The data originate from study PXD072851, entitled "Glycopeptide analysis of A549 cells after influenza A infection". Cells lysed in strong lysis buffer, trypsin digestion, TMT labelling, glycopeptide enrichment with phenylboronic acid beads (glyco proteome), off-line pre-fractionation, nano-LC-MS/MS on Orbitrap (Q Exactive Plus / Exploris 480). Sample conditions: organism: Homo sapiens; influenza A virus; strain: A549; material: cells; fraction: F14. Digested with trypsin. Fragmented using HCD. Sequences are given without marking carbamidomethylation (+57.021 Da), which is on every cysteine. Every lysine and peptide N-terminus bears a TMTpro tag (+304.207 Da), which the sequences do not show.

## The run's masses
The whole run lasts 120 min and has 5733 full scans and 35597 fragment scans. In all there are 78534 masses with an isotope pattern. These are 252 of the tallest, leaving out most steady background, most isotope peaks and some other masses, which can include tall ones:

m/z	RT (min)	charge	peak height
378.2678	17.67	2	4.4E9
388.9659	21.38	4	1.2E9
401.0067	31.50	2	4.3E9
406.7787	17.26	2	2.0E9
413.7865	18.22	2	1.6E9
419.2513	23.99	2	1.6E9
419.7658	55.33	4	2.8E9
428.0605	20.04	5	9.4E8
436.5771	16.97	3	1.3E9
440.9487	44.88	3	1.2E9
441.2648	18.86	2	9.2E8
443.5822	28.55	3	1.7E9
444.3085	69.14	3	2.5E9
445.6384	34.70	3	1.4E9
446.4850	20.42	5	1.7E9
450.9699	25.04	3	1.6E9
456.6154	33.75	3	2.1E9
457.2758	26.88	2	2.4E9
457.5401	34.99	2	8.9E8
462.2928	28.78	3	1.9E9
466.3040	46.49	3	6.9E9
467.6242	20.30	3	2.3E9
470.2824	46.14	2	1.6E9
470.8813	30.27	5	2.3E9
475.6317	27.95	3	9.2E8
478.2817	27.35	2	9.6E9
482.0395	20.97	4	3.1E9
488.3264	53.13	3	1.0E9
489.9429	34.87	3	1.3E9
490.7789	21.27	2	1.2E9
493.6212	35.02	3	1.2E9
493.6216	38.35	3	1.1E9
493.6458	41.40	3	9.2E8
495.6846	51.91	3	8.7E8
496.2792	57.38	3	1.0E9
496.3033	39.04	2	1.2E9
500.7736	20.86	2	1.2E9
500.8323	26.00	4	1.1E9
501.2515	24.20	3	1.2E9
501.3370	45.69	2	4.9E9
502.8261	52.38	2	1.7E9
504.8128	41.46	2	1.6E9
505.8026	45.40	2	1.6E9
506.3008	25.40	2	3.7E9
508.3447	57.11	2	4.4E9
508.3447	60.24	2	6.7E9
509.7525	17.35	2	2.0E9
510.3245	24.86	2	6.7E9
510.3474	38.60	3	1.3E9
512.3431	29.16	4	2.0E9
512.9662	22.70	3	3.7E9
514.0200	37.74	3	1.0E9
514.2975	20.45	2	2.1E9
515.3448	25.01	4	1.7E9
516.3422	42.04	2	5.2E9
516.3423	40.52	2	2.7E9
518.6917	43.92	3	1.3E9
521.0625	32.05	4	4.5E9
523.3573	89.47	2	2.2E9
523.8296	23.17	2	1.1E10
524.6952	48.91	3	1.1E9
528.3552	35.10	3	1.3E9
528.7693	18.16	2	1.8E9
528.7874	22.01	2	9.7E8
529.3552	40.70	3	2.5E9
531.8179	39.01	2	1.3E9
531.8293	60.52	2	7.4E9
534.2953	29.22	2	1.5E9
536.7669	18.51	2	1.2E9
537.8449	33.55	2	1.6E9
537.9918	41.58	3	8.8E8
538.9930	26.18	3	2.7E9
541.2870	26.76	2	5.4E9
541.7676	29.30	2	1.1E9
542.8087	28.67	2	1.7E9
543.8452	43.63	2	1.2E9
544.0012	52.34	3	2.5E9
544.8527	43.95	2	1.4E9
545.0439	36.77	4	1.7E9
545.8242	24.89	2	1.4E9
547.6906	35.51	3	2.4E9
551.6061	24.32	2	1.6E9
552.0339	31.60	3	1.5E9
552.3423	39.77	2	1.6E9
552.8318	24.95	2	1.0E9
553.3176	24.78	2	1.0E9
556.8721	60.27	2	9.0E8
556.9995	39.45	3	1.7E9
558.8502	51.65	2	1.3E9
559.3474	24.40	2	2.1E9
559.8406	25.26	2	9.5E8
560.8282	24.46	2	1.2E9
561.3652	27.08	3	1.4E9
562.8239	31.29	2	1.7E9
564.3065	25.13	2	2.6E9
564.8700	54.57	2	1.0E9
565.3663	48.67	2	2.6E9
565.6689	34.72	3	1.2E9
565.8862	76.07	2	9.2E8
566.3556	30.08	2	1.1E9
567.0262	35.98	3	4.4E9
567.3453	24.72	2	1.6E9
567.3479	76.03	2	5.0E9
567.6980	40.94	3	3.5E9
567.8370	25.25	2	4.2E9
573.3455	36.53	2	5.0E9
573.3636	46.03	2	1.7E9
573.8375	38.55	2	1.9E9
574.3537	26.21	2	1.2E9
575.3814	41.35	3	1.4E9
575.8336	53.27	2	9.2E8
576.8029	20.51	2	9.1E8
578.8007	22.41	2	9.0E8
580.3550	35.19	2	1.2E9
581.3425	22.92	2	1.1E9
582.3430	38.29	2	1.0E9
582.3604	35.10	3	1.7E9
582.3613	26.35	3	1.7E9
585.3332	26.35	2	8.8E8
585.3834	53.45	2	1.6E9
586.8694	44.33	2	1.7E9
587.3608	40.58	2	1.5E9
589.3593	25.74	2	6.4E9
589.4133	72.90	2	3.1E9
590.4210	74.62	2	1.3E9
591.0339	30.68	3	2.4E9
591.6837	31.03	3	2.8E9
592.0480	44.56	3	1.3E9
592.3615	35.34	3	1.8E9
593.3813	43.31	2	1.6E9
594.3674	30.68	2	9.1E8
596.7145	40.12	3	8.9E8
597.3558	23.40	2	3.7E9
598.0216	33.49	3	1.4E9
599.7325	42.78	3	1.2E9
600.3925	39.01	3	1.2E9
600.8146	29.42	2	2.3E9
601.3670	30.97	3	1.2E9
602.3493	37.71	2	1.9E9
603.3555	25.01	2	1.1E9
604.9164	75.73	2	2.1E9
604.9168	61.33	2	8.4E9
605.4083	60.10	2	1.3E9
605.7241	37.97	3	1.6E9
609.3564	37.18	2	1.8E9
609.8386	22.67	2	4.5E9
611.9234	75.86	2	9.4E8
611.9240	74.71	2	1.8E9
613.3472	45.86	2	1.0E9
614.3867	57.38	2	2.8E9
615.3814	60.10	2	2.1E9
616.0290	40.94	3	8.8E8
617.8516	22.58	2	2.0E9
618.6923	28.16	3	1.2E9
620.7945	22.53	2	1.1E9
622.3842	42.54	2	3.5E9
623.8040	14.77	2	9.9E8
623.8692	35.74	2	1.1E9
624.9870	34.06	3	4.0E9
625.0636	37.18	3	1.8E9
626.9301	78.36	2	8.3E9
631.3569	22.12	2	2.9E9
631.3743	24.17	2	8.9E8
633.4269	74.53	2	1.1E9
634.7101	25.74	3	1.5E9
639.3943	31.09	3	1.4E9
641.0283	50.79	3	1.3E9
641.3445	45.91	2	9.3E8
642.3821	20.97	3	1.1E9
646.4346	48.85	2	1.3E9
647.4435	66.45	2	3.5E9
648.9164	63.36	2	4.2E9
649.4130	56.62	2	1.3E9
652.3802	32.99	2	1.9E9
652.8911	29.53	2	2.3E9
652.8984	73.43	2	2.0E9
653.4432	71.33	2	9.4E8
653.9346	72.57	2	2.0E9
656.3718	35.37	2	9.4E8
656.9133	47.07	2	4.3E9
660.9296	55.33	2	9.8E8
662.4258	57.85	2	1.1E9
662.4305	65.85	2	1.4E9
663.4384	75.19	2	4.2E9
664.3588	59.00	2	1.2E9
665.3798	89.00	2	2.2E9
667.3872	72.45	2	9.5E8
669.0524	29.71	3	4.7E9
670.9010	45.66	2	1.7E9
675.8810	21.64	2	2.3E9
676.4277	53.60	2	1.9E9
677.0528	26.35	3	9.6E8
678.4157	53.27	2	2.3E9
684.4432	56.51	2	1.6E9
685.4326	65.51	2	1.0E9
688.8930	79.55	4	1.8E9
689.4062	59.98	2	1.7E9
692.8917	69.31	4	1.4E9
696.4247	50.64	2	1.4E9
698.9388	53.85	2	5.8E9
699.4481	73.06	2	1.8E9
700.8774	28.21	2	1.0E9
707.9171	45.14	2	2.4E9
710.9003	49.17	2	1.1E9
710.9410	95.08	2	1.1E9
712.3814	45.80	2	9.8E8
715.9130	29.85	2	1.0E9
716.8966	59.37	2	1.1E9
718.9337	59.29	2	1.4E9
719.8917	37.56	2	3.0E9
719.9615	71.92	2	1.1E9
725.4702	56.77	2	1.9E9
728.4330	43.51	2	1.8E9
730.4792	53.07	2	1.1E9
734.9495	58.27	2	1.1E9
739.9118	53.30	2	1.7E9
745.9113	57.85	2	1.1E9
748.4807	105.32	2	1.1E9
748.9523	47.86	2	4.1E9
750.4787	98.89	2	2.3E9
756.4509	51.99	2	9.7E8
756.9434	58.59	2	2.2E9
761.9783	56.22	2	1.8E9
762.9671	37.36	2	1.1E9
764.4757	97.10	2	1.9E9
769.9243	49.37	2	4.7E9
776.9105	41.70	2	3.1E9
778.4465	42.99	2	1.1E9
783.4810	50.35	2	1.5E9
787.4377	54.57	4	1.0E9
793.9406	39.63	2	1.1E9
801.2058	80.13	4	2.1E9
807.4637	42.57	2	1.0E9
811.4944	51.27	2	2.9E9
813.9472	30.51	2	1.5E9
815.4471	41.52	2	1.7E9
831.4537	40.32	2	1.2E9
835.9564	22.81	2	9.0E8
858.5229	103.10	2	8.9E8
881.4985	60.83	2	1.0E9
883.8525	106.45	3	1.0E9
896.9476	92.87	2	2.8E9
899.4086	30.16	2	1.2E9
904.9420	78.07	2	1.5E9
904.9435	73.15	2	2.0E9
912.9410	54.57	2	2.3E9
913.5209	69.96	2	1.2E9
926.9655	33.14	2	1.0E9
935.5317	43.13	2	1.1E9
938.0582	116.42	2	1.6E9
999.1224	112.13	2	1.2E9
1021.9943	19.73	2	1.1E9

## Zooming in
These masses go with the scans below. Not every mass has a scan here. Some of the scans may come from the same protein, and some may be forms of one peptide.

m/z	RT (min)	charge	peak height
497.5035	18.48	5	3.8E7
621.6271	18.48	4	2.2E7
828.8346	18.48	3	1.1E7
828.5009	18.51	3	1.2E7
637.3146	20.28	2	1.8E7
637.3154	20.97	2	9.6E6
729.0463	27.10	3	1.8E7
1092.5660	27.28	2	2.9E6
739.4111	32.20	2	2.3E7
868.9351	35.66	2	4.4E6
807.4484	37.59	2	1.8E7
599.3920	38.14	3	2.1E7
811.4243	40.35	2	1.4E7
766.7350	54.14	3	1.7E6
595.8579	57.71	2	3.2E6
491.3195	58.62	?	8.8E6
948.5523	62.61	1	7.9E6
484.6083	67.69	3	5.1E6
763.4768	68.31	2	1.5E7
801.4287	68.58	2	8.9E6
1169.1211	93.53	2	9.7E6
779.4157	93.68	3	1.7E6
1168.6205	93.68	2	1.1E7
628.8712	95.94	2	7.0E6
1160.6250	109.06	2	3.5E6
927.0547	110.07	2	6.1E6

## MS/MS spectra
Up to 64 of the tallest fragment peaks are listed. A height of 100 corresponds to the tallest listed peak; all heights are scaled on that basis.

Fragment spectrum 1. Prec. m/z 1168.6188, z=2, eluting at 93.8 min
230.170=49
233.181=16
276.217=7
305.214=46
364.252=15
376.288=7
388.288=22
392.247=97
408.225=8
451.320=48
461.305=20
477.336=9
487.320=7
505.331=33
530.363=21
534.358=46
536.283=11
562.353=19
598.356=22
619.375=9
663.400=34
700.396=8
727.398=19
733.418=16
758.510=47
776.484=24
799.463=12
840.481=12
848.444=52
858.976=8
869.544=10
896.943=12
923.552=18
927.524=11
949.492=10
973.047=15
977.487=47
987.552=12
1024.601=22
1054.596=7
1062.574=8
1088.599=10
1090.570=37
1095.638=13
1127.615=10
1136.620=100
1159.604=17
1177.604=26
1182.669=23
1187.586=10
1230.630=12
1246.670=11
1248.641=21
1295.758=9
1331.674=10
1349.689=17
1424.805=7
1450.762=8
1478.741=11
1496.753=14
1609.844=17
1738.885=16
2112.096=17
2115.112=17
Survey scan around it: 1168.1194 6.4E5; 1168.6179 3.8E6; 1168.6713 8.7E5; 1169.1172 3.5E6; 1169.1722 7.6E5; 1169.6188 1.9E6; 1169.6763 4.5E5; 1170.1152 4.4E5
Peptide: SLGGNDELSATFLEM(ox)K (99%)
From: E3 SUMO-protein ligase RanBP2 (RANBP2, P49792) (or a close relative)
What each peak is: 305.214 (tag ion) | 364.252 (a1) | 392.247 (b1) | 451.320 (y1) | 477.336 (a2) | 487.320 (b2-H2O) | 505.331 (b2) | 534.358 (a3) | 562.353 (b3) | 598.356 (y2) | 619.375 (b4) | 663.400 (y3-CH4SO) | 727.398 (y3) | 733.418 (b5) | 776.484 (y4-CH4SO) | 840.481 (y4) | 848.444 (b6) | 923.552 (y5-CH4SO) | 949.492 (a7) | 977.487 (b7) | 987.552 (y5) | 1024.601 (y6-CH4SO) | 1062.574 (a8) | 1088.599 (y6) | 1090.570 (b8) | 1095.638 (y7-CH4SO) | 1136.620 (prec-CH4SO^2+) | 1159.604 (prec-H2O^2+) | 1177.604 (b9) | 1182.669 (y8-CH4SO) | 1230.630 (b10-H2O) | 1246.670 (y8) | 1248.641 (b10) | 1295.758 (y9-CH4SO) | 1331.674 (b11-H2O) | 1349.689 (b11) | 1424.805 (y10-CH4SO) | 1478.741 (b12-H2O) | 1496.753 (b12) | 1609.844 (b13) | 1738.885 (b14)

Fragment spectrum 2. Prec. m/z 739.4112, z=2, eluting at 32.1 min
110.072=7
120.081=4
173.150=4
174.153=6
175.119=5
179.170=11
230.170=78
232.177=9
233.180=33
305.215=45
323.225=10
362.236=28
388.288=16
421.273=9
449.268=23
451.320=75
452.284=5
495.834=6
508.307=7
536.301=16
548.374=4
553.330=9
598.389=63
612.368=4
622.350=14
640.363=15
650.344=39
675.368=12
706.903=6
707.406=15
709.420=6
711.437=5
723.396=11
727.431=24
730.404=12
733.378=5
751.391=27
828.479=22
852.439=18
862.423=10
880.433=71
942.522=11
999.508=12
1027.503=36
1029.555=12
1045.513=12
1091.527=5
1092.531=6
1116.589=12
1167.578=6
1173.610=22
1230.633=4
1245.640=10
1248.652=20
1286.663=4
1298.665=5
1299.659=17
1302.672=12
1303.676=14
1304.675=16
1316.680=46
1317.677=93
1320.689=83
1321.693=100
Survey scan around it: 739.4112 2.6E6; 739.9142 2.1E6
Peptide: GSSNTEFK (99%)
From: E3 SUMO-protein ligase RanBP2 (RANBP2, P49792) (or a close relative)
What each peak is: 120.081 (Imm-F) | 305.215 (tag ion) | 362.236 (b1) | 421.273 (a2) | 449.268 (b2) | 451.320 (y1) | 508.307 (a3) | 536.301 (b3) | 598.389 (y2) | 622.350 (a4) | 650.344 (b4) | 709.420 (y3-H2O) | 723.396 (a5) | 727.431 (y3) | 730.404 (prec-H2O^2+) | 733.378 (b5-H2O) | 751.391 (b5) | 828.479 (y4) | 852.439 (a6) | 862.423 (b6-H2O) | 880.433 (b6) | 942.522 (y5) | 999.508 (a7) | 1027.503 (b7) | 1029.555 (y6) | 1116.589 (y7)

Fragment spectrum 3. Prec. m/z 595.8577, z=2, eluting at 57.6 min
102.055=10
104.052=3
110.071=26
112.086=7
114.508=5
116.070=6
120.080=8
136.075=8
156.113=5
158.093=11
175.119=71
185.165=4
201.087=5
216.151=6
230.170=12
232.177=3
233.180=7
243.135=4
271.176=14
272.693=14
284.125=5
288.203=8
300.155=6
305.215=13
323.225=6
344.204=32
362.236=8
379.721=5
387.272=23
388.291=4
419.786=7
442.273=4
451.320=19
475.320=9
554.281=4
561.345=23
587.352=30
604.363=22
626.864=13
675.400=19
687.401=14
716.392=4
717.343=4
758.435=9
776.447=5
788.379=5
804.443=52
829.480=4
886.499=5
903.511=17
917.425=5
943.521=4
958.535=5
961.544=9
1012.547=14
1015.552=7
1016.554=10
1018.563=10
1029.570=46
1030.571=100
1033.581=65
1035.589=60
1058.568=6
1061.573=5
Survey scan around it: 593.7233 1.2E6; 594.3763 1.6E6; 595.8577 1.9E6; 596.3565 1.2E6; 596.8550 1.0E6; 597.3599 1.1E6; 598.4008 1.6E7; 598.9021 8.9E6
Peptide: GLEAEVLR (99%)
From: Myosin-14 (MYH14, Q7Z406)
What each peak is: 102.055 (Imm-E) | 112.086 (Imm-R-NH3) | 158.093 (y1-NH3) | 175.119 (y1) | 271.176 (y2-NH3) | 288.203 (y2) | 300.155 (int(AEV)) | 305.215 (tag ion) | 362.236 (b1) | 387.272 (y3) | 475.320 (b2) | 587.352 (y5) | 604.363 (b3) | 675.400 (b4) | 716.392 (y6) | 776.447 (a5) | 804.443 (b5) | 829.480 (y7) | 903.511 (b6)

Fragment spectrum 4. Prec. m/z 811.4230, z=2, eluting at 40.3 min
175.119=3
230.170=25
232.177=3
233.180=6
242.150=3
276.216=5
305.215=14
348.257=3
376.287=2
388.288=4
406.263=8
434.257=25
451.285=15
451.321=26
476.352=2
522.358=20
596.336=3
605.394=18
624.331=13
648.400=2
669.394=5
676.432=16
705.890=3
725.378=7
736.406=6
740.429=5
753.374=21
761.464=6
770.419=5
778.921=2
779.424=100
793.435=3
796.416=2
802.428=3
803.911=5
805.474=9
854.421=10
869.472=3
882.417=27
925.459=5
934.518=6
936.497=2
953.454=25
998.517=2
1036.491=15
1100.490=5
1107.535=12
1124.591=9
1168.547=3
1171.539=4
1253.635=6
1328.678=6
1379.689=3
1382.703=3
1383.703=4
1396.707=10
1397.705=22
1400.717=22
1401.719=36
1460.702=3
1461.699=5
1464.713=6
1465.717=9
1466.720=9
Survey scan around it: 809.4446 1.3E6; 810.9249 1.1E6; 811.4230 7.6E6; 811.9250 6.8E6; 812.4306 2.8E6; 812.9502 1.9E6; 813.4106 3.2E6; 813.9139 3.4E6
Peptide: EW(kyn)EEAM(ox)AK (90%)
From: LIM domain only protein 7 (LMO7, Q8WWI1)
What each peak is: 305.215 (tag ion) | 406.263 (a1) | 434.257 (b1) | 451.321 (y1) | 522.358 (y2) | 596.336 (a2) | 605.394 (y3-CH4SO) | 624.331 (b2) | 669.394 (y3) | 676.432 (y4-CH4SO) | 725.378 (a3) | 740.429 (y4) | 753.374 (b3) | 779.424 (prec-CH4SO^2+) | 805.474 (y5-CH4SO) | 854.421 (a4) | 869.472 (y5) | 882.417 (b4) | 925.459 (a5) | 934.518 (y6-CH4SO) | 953.454 (b5) | 998.517 (y6) | 1036.491 (b6-CH4SO) | 1100.490 (b6) | 1107.535 (b7-CH4SO) | 1124.591 (y7-CH4SO)

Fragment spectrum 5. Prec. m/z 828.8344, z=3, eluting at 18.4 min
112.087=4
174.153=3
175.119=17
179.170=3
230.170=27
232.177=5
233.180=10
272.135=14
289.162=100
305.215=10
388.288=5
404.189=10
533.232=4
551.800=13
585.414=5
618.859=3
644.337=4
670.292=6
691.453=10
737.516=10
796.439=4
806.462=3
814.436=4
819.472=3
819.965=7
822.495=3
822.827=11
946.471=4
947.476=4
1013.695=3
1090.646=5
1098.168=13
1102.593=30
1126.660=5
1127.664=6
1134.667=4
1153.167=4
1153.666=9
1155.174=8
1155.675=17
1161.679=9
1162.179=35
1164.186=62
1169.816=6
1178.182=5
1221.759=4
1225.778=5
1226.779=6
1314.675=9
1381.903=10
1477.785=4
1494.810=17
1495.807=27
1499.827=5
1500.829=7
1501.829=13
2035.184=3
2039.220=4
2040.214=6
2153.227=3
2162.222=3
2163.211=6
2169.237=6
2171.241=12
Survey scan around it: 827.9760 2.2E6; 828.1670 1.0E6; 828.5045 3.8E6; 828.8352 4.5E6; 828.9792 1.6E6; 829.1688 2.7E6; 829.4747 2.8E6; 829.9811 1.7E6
Peptide: KKPDKHEDNR as its M+1 isotope (99%)
From: LIM domain only protein 7 (LMO7, Q8WWI1)
What each peak is: 112.087 (Imm-R-NH3) | 175.119 (y1) | 272.135 (y2-NH3) | 289.162 (y2) | 305.215 (tag ion) | 404.189 (y3) | 533.232 (y4) | 551.800 (y6^2+) | 585.414 (b2^2+) | 670.292 (y5) | 691.453 (b4^2+) | 737.516 (b1) | 814.436 (int(DKHE)) | 822.495 (prec-H2O^3+) | 822.827 (prec-NH3^3+) | 1098.168 (b8^2+) | 1102.593 (y6) | 1169.816 (b2) | 1314.675 (y8) | 1381.903 (b4)

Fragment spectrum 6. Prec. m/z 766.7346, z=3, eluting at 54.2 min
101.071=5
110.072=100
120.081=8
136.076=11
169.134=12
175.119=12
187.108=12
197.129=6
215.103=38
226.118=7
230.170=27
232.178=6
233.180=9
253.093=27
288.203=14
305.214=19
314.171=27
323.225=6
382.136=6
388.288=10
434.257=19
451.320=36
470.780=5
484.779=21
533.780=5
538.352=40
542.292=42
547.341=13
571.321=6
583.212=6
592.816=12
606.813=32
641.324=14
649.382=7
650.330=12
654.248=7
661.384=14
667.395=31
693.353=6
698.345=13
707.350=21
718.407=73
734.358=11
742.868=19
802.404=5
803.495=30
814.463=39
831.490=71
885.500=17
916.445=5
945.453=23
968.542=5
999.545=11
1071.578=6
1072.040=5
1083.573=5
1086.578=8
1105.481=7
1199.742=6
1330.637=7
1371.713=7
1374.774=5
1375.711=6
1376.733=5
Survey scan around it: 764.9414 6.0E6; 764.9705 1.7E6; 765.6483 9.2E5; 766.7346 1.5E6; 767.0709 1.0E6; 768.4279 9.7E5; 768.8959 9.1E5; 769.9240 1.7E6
Peptide: EINGIHDESNAFESK (99%)
From: LIM domain only protein 7 (LMO7, Q8WWI1)
What each peak is: 110.072 (Imm-H) | 120.081 (Imm-F) | 253.093 (int(HD)) | 305.214 (tag ion) | 382.136 (int(HDE)) | 434.257 (b1) | 451.320 (y1) | 484.779 (b6^2+) | 533.780 (b7-NH3^2+) | 538.352 (y2) | 542.292 (b7^2+) | 547.341 (b2) | 606.813 (b8^2+) | 641.324 (b9-H2O^2+) | 649.382 (y3-H2O) | 650.330 (b9^2+) | 661.384 (b3) | 667.395 (y3) | 698.345 (b10-H2O^2+) | 707.350 (b10^2+) | 718.407 (b4) | 734.358 (y10^2+) | 742.868 (b11^2+) | 803.495 (a5) | 814.463 (y4) | 831.490 (b5) | 885.500 (y5) | 968.542 (b6) | 999.545 (y6) | 1083.573 (b7) | 1086.578 (y7) | 1330.637 (y9)

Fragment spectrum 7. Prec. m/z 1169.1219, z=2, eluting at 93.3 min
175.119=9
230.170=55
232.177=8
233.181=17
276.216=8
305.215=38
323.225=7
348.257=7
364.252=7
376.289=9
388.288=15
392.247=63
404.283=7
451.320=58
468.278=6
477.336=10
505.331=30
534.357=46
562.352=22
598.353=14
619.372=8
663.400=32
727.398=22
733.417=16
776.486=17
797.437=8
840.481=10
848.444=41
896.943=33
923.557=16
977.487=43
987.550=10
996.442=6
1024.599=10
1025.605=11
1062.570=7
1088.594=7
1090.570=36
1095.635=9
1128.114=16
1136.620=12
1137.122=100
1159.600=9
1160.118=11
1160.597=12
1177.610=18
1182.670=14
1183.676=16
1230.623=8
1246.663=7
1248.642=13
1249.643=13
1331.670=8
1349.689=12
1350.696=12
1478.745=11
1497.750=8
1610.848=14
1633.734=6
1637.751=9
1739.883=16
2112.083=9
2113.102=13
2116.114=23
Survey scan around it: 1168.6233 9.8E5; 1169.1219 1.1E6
Peptide: SLGGNDELSATFLEM(ox)K as its M+1 isotope (99%)
From: E3 SUMO-protein ligase RanBP2 (RANBP2, P49792) (or a close relative)
What each peak is: 305.215 (tag ion) | 364.252 (a1) | 392.247 (b1) | 451.320 (y1) | 477.336 (a2) | 505.331 (b2) | 534.357 (a3) | 562.352 (b3) | 598.353 (y2) | 619.372 (b4) | 663.400 (y3-CH4SO) | 727.398 (y3) | 733.417 (b5) | 776.486 (y4-CH4SO) | 840.481 (y4) | 848.444 (b6) | 923.557 (y5-CH4SO) | 977.487 (b7) | 987.550 (y5) | 1024.599 (y6-CH4SO) | 1025.605 (y6-CH4SO M+1) | 1062.570 (a8) | 1088.594 (y6) | 1090.570 (b8) | 1095.635 (y7-CH4SO) | 1136.620 (prec-CH4SO^2+) | 1137.122 (prec-CH4SO^2+ M+1) | 1177.610 (b9) | 1182.670 (y8-CH4SO) | 1183.676 (y8-CH4SO M+1) | 1230.623 (b10-H2O) | 1246.663 (y8) | 1248.642 (b10) | 1249.643 (b10 M+1) | 1331.670 (b11-H2O) | 1349.689 (b11) | 1350.696 (b11 M+1) | 1478.745 (b12-H2O)

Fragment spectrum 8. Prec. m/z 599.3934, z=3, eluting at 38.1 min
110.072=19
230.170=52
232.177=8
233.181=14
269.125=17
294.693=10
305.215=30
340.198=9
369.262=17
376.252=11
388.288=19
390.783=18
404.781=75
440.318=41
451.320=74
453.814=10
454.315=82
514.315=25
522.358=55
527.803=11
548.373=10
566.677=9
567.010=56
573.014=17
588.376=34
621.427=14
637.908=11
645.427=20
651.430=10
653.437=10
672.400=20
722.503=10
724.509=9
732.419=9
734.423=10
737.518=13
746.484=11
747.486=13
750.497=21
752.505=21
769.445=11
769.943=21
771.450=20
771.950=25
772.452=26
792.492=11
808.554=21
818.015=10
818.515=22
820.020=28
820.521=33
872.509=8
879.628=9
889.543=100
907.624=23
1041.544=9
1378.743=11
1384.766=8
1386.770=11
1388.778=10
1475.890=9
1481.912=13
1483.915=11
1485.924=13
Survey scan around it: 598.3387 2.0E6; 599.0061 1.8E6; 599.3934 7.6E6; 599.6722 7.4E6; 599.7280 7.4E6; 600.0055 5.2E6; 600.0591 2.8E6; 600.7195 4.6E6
Peptide: KAVPGNVAK (99%)
From: E3 SUMO-protein ligase RanBP2 (RANBP2, P49792)
What each peak is: 269.125 (int(PGN)) | 305.215 (tag ion) | 369.262 (b1^2+) | 404.781 (b2^2+) | 451.320 (y1) | 454.315 (b3^2+) | 522.358 (y2) | 588.376 (b6^2+) | 621.427 (y3) | 637.908 (b7^2+) | 737.518 (b1) | 792.492 (y5) | 808.554 (b2) | 872.509 (y6-NH3) | 879.628 (a3) | 889.543 (y6) | 907.624 (b3)

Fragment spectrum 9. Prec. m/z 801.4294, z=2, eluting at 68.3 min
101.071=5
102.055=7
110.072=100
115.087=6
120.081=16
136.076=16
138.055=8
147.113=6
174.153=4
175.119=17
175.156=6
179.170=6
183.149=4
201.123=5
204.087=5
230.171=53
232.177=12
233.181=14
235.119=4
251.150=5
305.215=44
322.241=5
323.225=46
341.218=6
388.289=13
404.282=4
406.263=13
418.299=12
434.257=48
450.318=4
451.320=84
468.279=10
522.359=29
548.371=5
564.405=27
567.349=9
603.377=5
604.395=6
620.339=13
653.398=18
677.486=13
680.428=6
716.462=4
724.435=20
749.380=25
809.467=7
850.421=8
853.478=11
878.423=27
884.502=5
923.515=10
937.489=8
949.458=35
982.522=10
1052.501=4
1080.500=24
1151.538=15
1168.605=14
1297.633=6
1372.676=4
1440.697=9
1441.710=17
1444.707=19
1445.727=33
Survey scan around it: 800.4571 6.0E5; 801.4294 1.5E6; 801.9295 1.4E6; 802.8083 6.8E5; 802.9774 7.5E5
Relative to scan 4, this peptide measures about 19.99 Da lighter. Shared peaks include scan 4's b1, y1 and y2. Shifted by that mass: scan 4's b6 to 1080.500.
Peptide: EWEEAMAK (99%)
From: LIM domain only protein 7 (LMO7, Q8WWI1)
What each peak is: 102.055 (Imm-E) | 305.215 (tag ion) | 406.263 (a1) | 434.257 (b1) | 451.320 (y1) | 522.359 (y2) | 620.339 (b2) | 653.398 (y3) | 724.435 (y4) | 749.380 (b3) | 853.478 (y5) | 878.423 (b4) | 949.458 (b5) | 982.522 (y6) | 1052.501 (a6) | 1080.500 (b6) | 1151.538 (b7) | 1168.605 (y7)

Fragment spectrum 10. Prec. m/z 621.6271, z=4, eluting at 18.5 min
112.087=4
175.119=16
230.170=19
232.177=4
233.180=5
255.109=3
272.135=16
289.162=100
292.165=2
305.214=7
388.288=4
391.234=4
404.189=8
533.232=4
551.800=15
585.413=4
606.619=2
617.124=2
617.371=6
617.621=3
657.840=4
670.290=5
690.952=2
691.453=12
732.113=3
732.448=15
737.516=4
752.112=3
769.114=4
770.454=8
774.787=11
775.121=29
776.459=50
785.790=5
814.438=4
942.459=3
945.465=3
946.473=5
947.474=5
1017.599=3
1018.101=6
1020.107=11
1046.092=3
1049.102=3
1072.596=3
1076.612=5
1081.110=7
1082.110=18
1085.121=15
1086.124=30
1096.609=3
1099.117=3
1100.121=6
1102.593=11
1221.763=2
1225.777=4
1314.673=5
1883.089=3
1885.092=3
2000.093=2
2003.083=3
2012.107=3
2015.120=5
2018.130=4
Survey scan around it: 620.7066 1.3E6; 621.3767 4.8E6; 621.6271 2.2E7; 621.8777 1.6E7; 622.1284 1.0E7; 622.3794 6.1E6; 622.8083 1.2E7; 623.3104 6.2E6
Peptide: KKPDKHEDNR (99%)
From: LIM domain only protein 7 (LMO7, Q8WWI1)
What each peak is: 112.087 (Imm-R-NH3) | 175.119 (y1) | 272.135 (y2-NH3) | 289.162 (y2) | 305.214 (tag ion) | 404.189 (y3) | 533.232 (y4) | 551.800 (y6^2+) | 585.413 (b2^2+) | 617.124 (prec-H2O^4+) | 617.371 (prec-NH3^4+) | 617.621 (prec-NH3^4+ M+1) | 657.840 (y8^2+) | 670.290 (y5) | 691.453 (b4^2+) | 732.448 (b8^3+) | 737.516 (b1) | 814.438 (int(DKHE)) | 1102.593 (y6) | 1314.673 (y8)

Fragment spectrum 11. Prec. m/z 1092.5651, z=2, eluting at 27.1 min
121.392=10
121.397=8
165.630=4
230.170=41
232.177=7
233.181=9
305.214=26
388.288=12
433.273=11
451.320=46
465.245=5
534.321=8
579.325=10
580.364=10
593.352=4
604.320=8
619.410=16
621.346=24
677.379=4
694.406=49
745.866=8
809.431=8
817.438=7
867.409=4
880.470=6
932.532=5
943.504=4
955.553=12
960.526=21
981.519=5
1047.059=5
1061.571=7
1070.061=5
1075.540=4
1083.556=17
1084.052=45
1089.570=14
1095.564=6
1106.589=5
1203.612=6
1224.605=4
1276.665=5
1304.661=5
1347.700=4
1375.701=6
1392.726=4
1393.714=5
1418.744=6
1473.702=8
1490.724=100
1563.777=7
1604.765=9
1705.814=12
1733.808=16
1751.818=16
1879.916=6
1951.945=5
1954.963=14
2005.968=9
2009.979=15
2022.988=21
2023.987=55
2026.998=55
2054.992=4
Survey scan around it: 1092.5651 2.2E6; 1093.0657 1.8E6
Peptide: CRPLEENTADNEK (99%)
From: E3 SUMO-protein ligase RanBP2 (RANBP2, P49792)
What each peak is: 305.214 (tag ion) | 451.320 (y1) | 465.245 (b1) | 580.364 (y2) | 593.352 (a2) | 604.320 (b2-NH3) | 621.346 (b2) | 677.379 (y3-NH3) | 694.406 (y3) | 745.866 (b10^2+) | 809.431 (y4) | 867.409 (b12^2+) | 880.470 (y5) | 932.532 (a5) | 943.504 (b5-NH3) | 960.526 (b5) | 981.519 (y6) | 1061.571 (a6) | 1083.556 (prec-H2O^2+) | 1084.052 (prec-NH3^2+) | 1089.570 (b6) | 1095.564 (y7) | 1203.612 (b7) | 1224.605 (y8) | 1276.665 (a8) | 1304.661 (b8) | 1347.700 (a9) | 1375.701 (b9) | 1473.702 (b10-NH3) | 1490.724 (b10) | 1563.777 (y11) | 1604.765 (b11) | 1705.814 (a12) | 1733.808 (b12)

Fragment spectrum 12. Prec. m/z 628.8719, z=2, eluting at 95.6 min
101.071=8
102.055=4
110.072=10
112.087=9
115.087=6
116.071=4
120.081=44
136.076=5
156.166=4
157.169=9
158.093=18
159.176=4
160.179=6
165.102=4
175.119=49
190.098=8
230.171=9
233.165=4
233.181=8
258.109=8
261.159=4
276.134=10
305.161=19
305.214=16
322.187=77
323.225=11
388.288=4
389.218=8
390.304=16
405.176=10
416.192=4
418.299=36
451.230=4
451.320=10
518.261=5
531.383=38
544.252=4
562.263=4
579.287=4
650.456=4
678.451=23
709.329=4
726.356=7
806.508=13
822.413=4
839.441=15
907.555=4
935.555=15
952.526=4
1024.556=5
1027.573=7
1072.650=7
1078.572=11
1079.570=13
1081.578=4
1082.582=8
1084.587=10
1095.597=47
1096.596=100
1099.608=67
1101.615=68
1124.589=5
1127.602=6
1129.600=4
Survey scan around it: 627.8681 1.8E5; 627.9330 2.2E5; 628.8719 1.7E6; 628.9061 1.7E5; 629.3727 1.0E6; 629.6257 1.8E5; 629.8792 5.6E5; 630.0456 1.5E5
Peptide: ILFQEFR (99%)
From: Myosin-14 (MYH14, Q7Z406)
What each peak is: 101.071 (Imm-Q) | 102.055 (Imm-E) | 112.087 (Imm-R-NH3) | 120.081 (Imm-F) | 158.093 (y1-NH3) | 175.119 (y1) | 233.165 (int(LF-CO)) | 258.109 (int(QE)) | 261.159 (int(LF)) | 276.134 (int(FQ)) | 305.161 (y2-NH3) | 305.214 (tag ion) | 322.187 (y2) | 389.218 (int(LFQ)) | 390.304 (a1) | 405.176 (int(FQE)) | 418.299 (b1) | 451.230 (y3) | 518.261 (int(LFQE)) | 531.383 (b2) | 562.263 (y4-NH3) | 579.287 (y4) | 650.456 (a3) | 678.451 (b3) | 709.329 (y5-NH3) | 726.356 (y5) | 806.508 (b4) | 822.413 (y6-NH3) | 839.441 (y6) | 907.555 (a5) | 935.555 (b5)

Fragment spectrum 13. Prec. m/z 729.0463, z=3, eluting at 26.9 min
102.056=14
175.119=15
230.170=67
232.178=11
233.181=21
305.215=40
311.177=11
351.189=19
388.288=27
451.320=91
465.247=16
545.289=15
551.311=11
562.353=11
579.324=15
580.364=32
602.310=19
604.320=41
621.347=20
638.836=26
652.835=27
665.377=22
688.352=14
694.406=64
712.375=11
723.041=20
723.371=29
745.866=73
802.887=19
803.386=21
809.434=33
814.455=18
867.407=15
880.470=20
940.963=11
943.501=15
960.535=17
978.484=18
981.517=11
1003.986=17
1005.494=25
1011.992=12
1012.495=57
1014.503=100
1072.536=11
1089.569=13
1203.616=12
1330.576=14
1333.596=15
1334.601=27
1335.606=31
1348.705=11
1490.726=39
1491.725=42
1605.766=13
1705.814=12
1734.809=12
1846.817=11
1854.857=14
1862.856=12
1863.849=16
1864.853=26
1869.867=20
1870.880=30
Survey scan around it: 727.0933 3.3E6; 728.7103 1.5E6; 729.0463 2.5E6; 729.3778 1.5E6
Peptide: CRPLEENTADNEK as its M+1 isotope (99%)
From: E3 SUMO-protein ligase RanBP2 (RANBP2, P49792)
What each peak is: 102.056 (Imm-E) | 305.215 (tag ion) | 311.177 (b2^2+) | 351.189 (b3-NH3^2+) | 451.320 (y1) | 465.247 (b1) | 545.289 (b6^2+) | 562.353 (y2-H2O) | 580.364 (y2) | 602.310 (b7^2+) | 604.320 (b2-NH3) | 621.347 (b2) | 652.835 (b8^2+) | 688.352 (b9^2+) | 694.406 (y3) | 723.041 (prec-NH3^3+) | 723.371 (prec-NH3^3+ M+1) | 745.866 (b10^2+) | 802.887 (b11^2+) | 803.386 (b11^2+ M+1) | 809.434 (y4) | 814.455 (b4-NH3) | 867.407 (b12^2+) | 880.470 (y5) | 943.501 (b5-NH3) | 960.535 (b5) | 981.517 (y6) | 1072.536 (b6-NH3) | 1089.569 (b6) | 1203.616 (b7) | 1490.726 (b10) | 1491.725 (b10 M+1)

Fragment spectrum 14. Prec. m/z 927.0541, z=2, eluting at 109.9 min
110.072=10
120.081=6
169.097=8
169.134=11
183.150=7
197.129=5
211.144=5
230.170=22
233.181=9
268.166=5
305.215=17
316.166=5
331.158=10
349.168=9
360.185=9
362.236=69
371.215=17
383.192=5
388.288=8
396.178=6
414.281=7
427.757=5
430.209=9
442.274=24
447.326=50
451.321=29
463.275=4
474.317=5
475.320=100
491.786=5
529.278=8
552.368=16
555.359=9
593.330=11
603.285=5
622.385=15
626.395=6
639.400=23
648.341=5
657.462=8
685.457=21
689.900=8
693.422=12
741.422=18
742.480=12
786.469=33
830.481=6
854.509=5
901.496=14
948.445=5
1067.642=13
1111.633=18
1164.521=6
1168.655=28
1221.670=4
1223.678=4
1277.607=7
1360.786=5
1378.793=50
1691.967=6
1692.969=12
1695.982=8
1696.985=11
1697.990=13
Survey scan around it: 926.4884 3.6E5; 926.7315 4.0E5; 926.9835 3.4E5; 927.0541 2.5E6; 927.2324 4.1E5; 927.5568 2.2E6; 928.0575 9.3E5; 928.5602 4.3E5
Peptide: GIPLGPLDFSTK (99%)
From: Serine/threonine-protein kinase VRK2 (VRK2, Q86Y07)
What each peak is: 120.081 (Imm-F) | 183.150 (int(IP-CO)) | 211.144 (int(IP)) | 268.166 (int(PLG)) | 305.215 (tag ion) | 362.236 (b1) | 383.192 (int(GPLD)) | 447.326 (a2) | 451.321 (y1) | 475.320 (b2) | 552.368 (y2) | 593.330 (int(PLGPLD)) | 639.400 (y3) | 657.462 (a4) | 685.457 (b4) | 689.900 (y10^2+) | 742.480 (b5) | 786.469 (y4) | 901.496 (y5) | 1067.642 (b8) | 1111.633 (y7) | 1168.655 (y8) | 1360.786 (y10-H2O) | 1378.793 (y10)

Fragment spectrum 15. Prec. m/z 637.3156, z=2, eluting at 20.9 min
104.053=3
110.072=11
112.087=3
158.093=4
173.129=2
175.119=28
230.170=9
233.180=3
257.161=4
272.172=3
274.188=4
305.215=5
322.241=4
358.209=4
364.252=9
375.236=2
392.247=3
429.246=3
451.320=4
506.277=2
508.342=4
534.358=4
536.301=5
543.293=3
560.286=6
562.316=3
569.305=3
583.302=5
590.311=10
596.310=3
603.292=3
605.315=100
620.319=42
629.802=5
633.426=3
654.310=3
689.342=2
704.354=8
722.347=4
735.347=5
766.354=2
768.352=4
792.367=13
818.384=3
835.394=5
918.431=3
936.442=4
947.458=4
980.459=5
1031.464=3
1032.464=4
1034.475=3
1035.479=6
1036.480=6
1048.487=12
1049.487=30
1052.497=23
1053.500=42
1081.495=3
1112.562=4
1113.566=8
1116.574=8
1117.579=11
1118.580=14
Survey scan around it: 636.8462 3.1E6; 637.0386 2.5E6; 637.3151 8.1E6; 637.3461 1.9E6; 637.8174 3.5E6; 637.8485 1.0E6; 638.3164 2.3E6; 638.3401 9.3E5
Peptide: SM(ox)DNMTVR (99%)
From: Adrenodoxin, mitochondrial (FDX1, P10109)
What each peak is: 104.053 (Imm-M) | 112.087 (Imm-R-NH3) | 158.093 (y1-NH3) | 175.119 (y1) | 257.161 (y2-NH3) | 274.188 (y2) | 305.215 (tag ion) | 358.209 (y3-NH3) | 364.252 (a1) | 375.236 (y3) | 392.247 (b1) | 506.277 (y4) | 590.311 (b3-CH4SO) | 603.292 (y5-NH3) | 605.315 (prec-CH4SO^2+) | 620.319 (y5) | 654.310 (b3) | 704.354 (b4-CH4SO) | 735.347 (y6) | 768.352 (b4) | 818.384 (y7-CH4SO) | 835.394 (b5-CH4SO) | 936.442 (b6-CH4SO) | 1081.495 (b7-H2O)

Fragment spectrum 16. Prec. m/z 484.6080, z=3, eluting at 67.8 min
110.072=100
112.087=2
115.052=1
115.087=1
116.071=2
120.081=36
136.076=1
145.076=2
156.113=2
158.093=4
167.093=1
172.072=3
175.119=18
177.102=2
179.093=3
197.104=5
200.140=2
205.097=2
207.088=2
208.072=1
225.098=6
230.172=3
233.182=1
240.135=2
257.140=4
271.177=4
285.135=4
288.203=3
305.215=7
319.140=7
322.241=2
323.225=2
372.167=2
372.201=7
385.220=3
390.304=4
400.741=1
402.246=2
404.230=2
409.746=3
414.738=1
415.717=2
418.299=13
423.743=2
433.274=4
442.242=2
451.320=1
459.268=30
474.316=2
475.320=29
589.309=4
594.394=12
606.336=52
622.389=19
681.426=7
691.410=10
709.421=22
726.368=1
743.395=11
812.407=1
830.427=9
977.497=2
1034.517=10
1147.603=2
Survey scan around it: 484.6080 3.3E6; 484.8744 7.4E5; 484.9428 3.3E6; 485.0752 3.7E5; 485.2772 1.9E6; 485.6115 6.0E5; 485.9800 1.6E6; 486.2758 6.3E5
Peptide: LGFSHFGNIR (99%)
From: Liprin-beta-2 (PPFIBP2, Q8ND30)
What each peak is: 110.072 (Imm-H) | 112.087 (Imm-R-NH3) | 120.081 (Imm-F) | 158.093 (y1-NH3) | 172.072 (int(GN)) | 175.119 (y1) | 177.102 (int(GF-CO)) | 197.104 (int(SH-CO)) | 205.097 (int(GF)) | 207.088 (int(SH-H2O)) | 225.098 (int(SH)) | 257.140 (int(HF-CO)) | 271.177 (y2-NH3) | 285.135 (int(HF)) | 288.203 (y2) | 305.215 (tag ion) | 319.140 (int(FGN)) | 372.167 (int(FSH)) | 372.201 (y6^2+) | 385.220 (y3-NH3) | 390.304 (a1) | 402.246 (y3) | 414.738 (b5-H2O^2+) | 415.717 (y7^2+) | 418.299 (b1) | 423.743 (b5^2+) | 442.242 (y4-NH3) | 459.268 (y4) | 475.320 (b2) | 589.309 (y5-NH3) | 594.394 (a3) | 606.336 (y5) | 622.389 (b3) | 681.426 (a4) | 691.410 (b4-H2O) | 709.421 (b4) | 726.368 (y6-NH3) | 743.395 (y6) | 830.427 (y7) | 977.497 (y8) | 1034.517 (y9)

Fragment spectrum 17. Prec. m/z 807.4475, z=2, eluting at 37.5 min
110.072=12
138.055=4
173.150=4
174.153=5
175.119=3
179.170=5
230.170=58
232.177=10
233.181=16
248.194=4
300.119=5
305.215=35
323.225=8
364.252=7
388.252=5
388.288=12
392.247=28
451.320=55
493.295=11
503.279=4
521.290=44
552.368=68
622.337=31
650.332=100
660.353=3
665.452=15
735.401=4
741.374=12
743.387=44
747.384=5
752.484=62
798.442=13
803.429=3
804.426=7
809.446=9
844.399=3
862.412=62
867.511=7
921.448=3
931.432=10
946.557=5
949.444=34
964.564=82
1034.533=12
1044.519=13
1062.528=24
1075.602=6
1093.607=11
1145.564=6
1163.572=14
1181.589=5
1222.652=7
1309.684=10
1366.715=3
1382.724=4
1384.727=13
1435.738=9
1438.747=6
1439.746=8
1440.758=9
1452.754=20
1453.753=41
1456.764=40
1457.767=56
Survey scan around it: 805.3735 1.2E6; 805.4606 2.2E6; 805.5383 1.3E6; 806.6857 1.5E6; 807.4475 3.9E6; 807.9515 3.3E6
Peptide: SEEPDSITK (99%)
From: E3 SUMO-protein ligase RanBP2 (RANBP2, P49792)
What each peak is: 300.119 (int(PDS)) | 305.215 (tag ion) | 364.252 (a1) | 392.247 (b1) | 451.320 (y1) | 493.295 (a2) | 503.279 (b2-H2O) | 521.290 (b2) | 552.368 (y2) | 622.337 (a3) | 650.332 (b3) | 665.452 (y3) | 747.384 (b4) | 752.484 (y4) | 798.442 (prec-H2O^2+) | 844.399 (b5-H2O) | 862.412 (b5) | 867.511 (y5) | 921.448 (a6) | 931.432 (b6-H2O) | 946.557 (y6-H2O) | 949.444 (b6) | 964.564 (y6) | 1034.533 (a7) | 1044.519 (b7-H2O) | 1062.528 (b7) | 1075.602 (y7-H2O) | 1093.607 (y7) | 1145.564 (b8-H2O) | 1163.572 (b8) | 1222.652 (y8)

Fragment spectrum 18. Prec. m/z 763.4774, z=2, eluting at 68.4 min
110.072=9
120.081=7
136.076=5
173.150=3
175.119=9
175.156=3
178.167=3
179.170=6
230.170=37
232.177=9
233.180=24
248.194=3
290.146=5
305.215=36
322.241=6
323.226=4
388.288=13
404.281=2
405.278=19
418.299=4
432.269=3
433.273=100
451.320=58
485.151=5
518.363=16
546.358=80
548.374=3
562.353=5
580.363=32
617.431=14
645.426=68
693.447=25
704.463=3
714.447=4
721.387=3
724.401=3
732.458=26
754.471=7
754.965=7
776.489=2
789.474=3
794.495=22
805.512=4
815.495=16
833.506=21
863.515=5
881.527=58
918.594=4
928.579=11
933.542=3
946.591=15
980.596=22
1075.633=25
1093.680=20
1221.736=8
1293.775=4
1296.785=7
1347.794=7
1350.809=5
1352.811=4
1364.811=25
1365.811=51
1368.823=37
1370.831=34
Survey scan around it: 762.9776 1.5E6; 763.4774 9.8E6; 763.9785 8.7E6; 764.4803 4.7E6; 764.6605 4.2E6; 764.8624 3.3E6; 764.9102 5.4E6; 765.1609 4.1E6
Peptide: QLVSTLEK (99%)
From: Myosin-14 (MYH14, Q7Z406)
What each peak is: 305.215 (tag ion) | 405.278 (a1) | 433.273 (b1) | 451.320 (y1) | 518.363 (a2) | 546.358 (b2) | 562.353 (y2-H2O) | 580.363 (y2) | 617.431 (a3) | 645.426 (b3) | 693.447 (y3) | 704.463 (a4) | 714.447 (b4-H2O) | 732.458 (b4) | 754.471 (prec-H2O^2+) | 754.965 (prec-NH3^2+) | 776.489 (y4-H2O) | 794.495 (y4) | 805.512 (a5) | 815.495 (b5-H2O) | 833.506 (b5) | 863.515 (y5-H2O) | 881.527 (y5) | 918.594 (a6) | 928.579 (b6-H2O) | 946.591 (b6) | 980.596 (y6) | 1075.633 (b7) | 1093.680 (y7)

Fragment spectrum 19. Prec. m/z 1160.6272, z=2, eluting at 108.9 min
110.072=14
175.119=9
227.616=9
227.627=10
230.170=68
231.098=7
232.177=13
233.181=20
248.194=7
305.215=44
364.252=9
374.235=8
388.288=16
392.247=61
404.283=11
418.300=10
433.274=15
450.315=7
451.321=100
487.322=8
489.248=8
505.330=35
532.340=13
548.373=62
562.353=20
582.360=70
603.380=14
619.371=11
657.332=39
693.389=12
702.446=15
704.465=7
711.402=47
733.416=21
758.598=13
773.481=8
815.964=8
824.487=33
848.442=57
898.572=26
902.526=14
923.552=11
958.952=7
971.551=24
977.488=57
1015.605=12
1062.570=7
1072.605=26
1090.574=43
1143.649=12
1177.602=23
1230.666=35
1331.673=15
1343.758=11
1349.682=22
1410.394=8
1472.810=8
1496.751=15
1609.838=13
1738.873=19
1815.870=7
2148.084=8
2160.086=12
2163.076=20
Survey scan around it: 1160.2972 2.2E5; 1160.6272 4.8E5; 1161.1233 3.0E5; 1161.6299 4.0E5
Compared with scan 1, this peptide measures about 15.98 Da lighter. The peaks in common include that scan's b7, b8, b9, b11, b12, b13, b14 and y1. Moved by the same mass: scan 1's y2 to 582.360, y3 to 711.402, y4 to 824.487, y5 to 971.551, y6 to 1072.605.
Peptide: SLGGNDELSATFLEMK (99%)
From: E3 SUMO-protein ligase RanBP2 (RANBP2, P49792) (or a close relative)
What each peak is: 305.215 (tag ion) | 364.252 (a1) | 392.247 (b1) | 451.321 (y1) | 487.322 (b2-H2O) | 505.330 (b2) | 562.353 (b3) | 582.360 (y2) | 619.371 (b4) | 693.389 (y3-H2O) | 711.402 (y3) | 733.416 (b5) | 824.487 (y4) | 848.442 (b6) | 971.551 (y5) | 977.488 (b7) | 1062.570 (a8) | 1072.605 (y6) | 1090.574 (b8) | 1143.649 (y7) | 1177.602 (b9) | 1230.666 (y8) | 1331.673 (b11-H2O) | 1343.758 (y9) | 1349.682 (b11) | 1472.810 (y10) | 1496.751 (b12) | 1609.838 (b13) | 1738.873 (b14)

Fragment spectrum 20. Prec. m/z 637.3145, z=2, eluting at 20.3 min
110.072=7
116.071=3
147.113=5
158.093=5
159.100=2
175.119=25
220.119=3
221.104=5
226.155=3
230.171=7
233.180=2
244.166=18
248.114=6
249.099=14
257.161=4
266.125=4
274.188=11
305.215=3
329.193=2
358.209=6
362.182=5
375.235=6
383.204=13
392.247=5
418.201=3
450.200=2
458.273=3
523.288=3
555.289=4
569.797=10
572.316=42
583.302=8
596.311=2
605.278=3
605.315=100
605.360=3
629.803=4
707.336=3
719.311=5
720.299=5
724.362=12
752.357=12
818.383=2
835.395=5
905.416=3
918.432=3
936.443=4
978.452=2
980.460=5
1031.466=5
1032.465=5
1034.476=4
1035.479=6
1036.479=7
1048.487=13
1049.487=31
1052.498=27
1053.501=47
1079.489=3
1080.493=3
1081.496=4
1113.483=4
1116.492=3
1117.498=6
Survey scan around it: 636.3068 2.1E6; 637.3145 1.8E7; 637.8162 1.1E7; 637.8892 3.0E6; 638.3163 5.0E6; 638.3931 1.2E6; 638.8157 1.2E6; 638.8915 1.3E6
The same precursor as scan 15. A modification may sit on another residue here, which would move the fragments between the two sites. Shared peaks include that scan's b1, y1, y2 and y3.
Peptide: SMDNM(ox)TVR (90%)
From: Adrenodoxin, mitochondrial (FDX1, P10109)
What each peak is: 158.093 (y1-NH3) | 175.119 (y1) | 257.161 (y2-NH3) | 274.188 (y2) | 305.215 (tag ion) | 358.209 (y3-NH3) | 375.235 (y3) | 392.247 (b1) | 458.273 (y4-CH4SO) | 523.288 (b2) | 572.316 (y5-CH4SO) | 605.315 (prec-CH4SO^2+) | 724.362 (a4) | 752.357 (b4) | 818.383 (y7-CH4SO) | 835.395 (b5-CH4SO) | 936.443 (b6-CH4SO) | 1081.496 (b7-H2O)

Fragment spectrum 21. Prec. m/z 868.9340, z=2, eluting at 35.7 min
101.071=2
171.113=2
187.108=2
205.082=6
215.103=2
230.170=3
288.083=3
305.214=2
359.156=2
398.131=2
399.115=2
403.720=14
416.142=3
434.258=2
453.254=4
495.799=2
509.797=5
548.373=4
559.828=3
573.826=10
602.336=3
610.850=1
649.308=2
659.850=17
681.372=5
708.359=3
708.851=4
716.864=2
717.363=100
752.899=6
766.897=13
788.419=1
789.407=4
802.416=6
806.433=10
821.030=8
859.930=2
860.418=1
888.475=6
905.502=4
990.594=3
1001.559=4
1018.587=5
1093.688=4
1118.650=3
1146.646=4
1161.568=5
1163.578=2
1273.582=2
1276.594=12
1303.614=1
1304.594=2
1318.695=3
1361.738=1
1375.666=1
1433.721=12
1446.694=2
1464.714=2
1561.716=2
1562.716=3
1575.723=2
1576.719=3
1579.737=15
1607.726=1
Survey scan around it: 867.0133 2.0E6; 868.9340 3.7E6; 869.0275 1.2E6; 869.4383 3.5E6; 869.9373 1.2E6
Peptide: ERTDVIQGDDVAD (99%)
From: E3 SUMO-protein ligase RanBP2 (RANBP2, P49792) (or a close relative)
What each peak is: 101.071 (Imm-Q) | 171.113 (int(VA)) | 187.108 (int(DV-CO)) | 205.082 (y2) | 215.103 (int(DV)) | 288.083 (int(GDD)) | 305.214 (tag ion) | 416.142 (int(QGDD)) | 434.258 (b1) | 509.797 (b6^2+) | 573.826 (b7^2+) | 602.336 (b8^2+) | 659.850 (b9^2+) | 708.359 (b10-H2O^2+) | 708.851 (b10-NH3^2+) | 717.363 (b10^2+) | 766.897 (b11^2+) | 788.419 (b4-H2O) | 789.407 (b4-NH3) | 802.416 (b12^2+) | 806.433 (b4) | 859.930 (prec-H2O^2+) | 860.418 (prec-NH3^2+) | 888.475 (b5-NH3) | 905.502 (b5) | 990.594 (a6) | 1001.559 (b6-NH3) | 1018.587 (b6) | 1118.650 (a7) | 1146.646 (b7) | 1303.614 (y12) | 1318.695 (b9) | 1433.721 (b10)

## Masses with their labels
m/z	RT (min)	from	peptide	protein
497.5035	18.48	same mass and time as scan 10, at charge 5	KKPDKHEDNR	LMO7
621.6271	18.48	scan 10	KKPDKHEDNR	LMO7
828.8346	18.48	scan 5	KKPDKHEDNR as its M+1 isotope	LMO7
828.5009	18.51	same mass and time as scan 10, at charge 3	KKPDKHEDNR	LMO7
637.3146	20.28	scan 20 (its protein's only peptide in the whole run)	SMDNM(ox)TVR	FDX1 (rests on one peptide)
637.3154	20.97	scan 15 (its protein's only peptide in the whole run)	SM(ox)DNMTVR	FDX1 (rests on one peptide)
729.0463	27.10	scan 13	CRPLEENTADNEK as its M+1 isotope	RANBP2
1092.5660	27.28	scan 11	CRPLEENTADNEK	RANBP2
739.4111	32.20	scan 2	GSSNTEFK	RANBP2 (or a close relative)
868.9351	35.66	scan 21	ERTDVIQGDDVAD	RANBP2 (or a close relative)
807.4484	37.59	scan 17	SEEPDSITK	RANBP2
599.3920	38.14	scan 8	KAVPGNVAK	RANBP2
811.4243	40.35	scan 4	EW(kyn)EEAM(ox)AK	LMO7
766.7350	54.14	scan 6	EINGIHDESNAFESK	LMO7
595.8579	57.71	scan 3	GLEAEVLR	MYH14
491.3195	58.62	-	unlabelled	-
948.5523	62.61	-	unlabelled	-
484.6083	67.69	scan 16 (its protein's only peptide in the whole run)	LGFSHFGNIR	PPFIBP2 (rests on one peptide)
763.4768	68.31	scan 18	QLVSTLEK	MYH14
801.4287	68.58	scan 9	EWEEAMAK	LMO7
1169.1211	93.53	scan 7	SLGGNDELSATFLEM(ox)K as its M+1 isotope	RANBP2 (or a close relative)
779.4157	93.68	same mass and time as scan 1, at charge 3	SLGGNDELSATFLEM(ox)K	RANBP2 (or a close relative)
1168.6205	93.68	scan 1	SLGGNDELSATFLEM(ox)K	RANBP2 (or a close relative)
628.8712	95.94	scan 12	ILFQEFR	MYH14
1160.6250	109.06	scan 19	SLGGNDELSATFLEMK	RANBP2 (or a close relative)
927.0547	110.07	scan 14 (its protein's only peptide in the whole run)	GIPLGPLDFSTK	VRK2 (rests on one peptide)

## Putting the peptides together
- Scans 1, 2, 7, 8, 11, 13, 17, 19 and 21: 6 peptides of E3 SUMO-protein ligase RanBP2 (RANBP2, P49792). These scans cover residues 271-286, 542-550, 1876-1883, 2478-2490, 2696-2708 and 2793-2801 of its 3224 residues. 3 of the peptides could also come from a close relative.
- Scans 3, 12 and 18: 3 peptides of Myosin-14 (MYH14, Q7Z406). These scans cover residues 736-742, 1458-1465 and 1701-1708 of its 1995 residues.
- Scans 4, 5, 6, 9 and 10: 3 peptides of LIM domain only protein 7 (LMO7, Q8WWI1). These scans cover residues 331-340, 1103-1110 and 1169-1183 of its 1683 residues.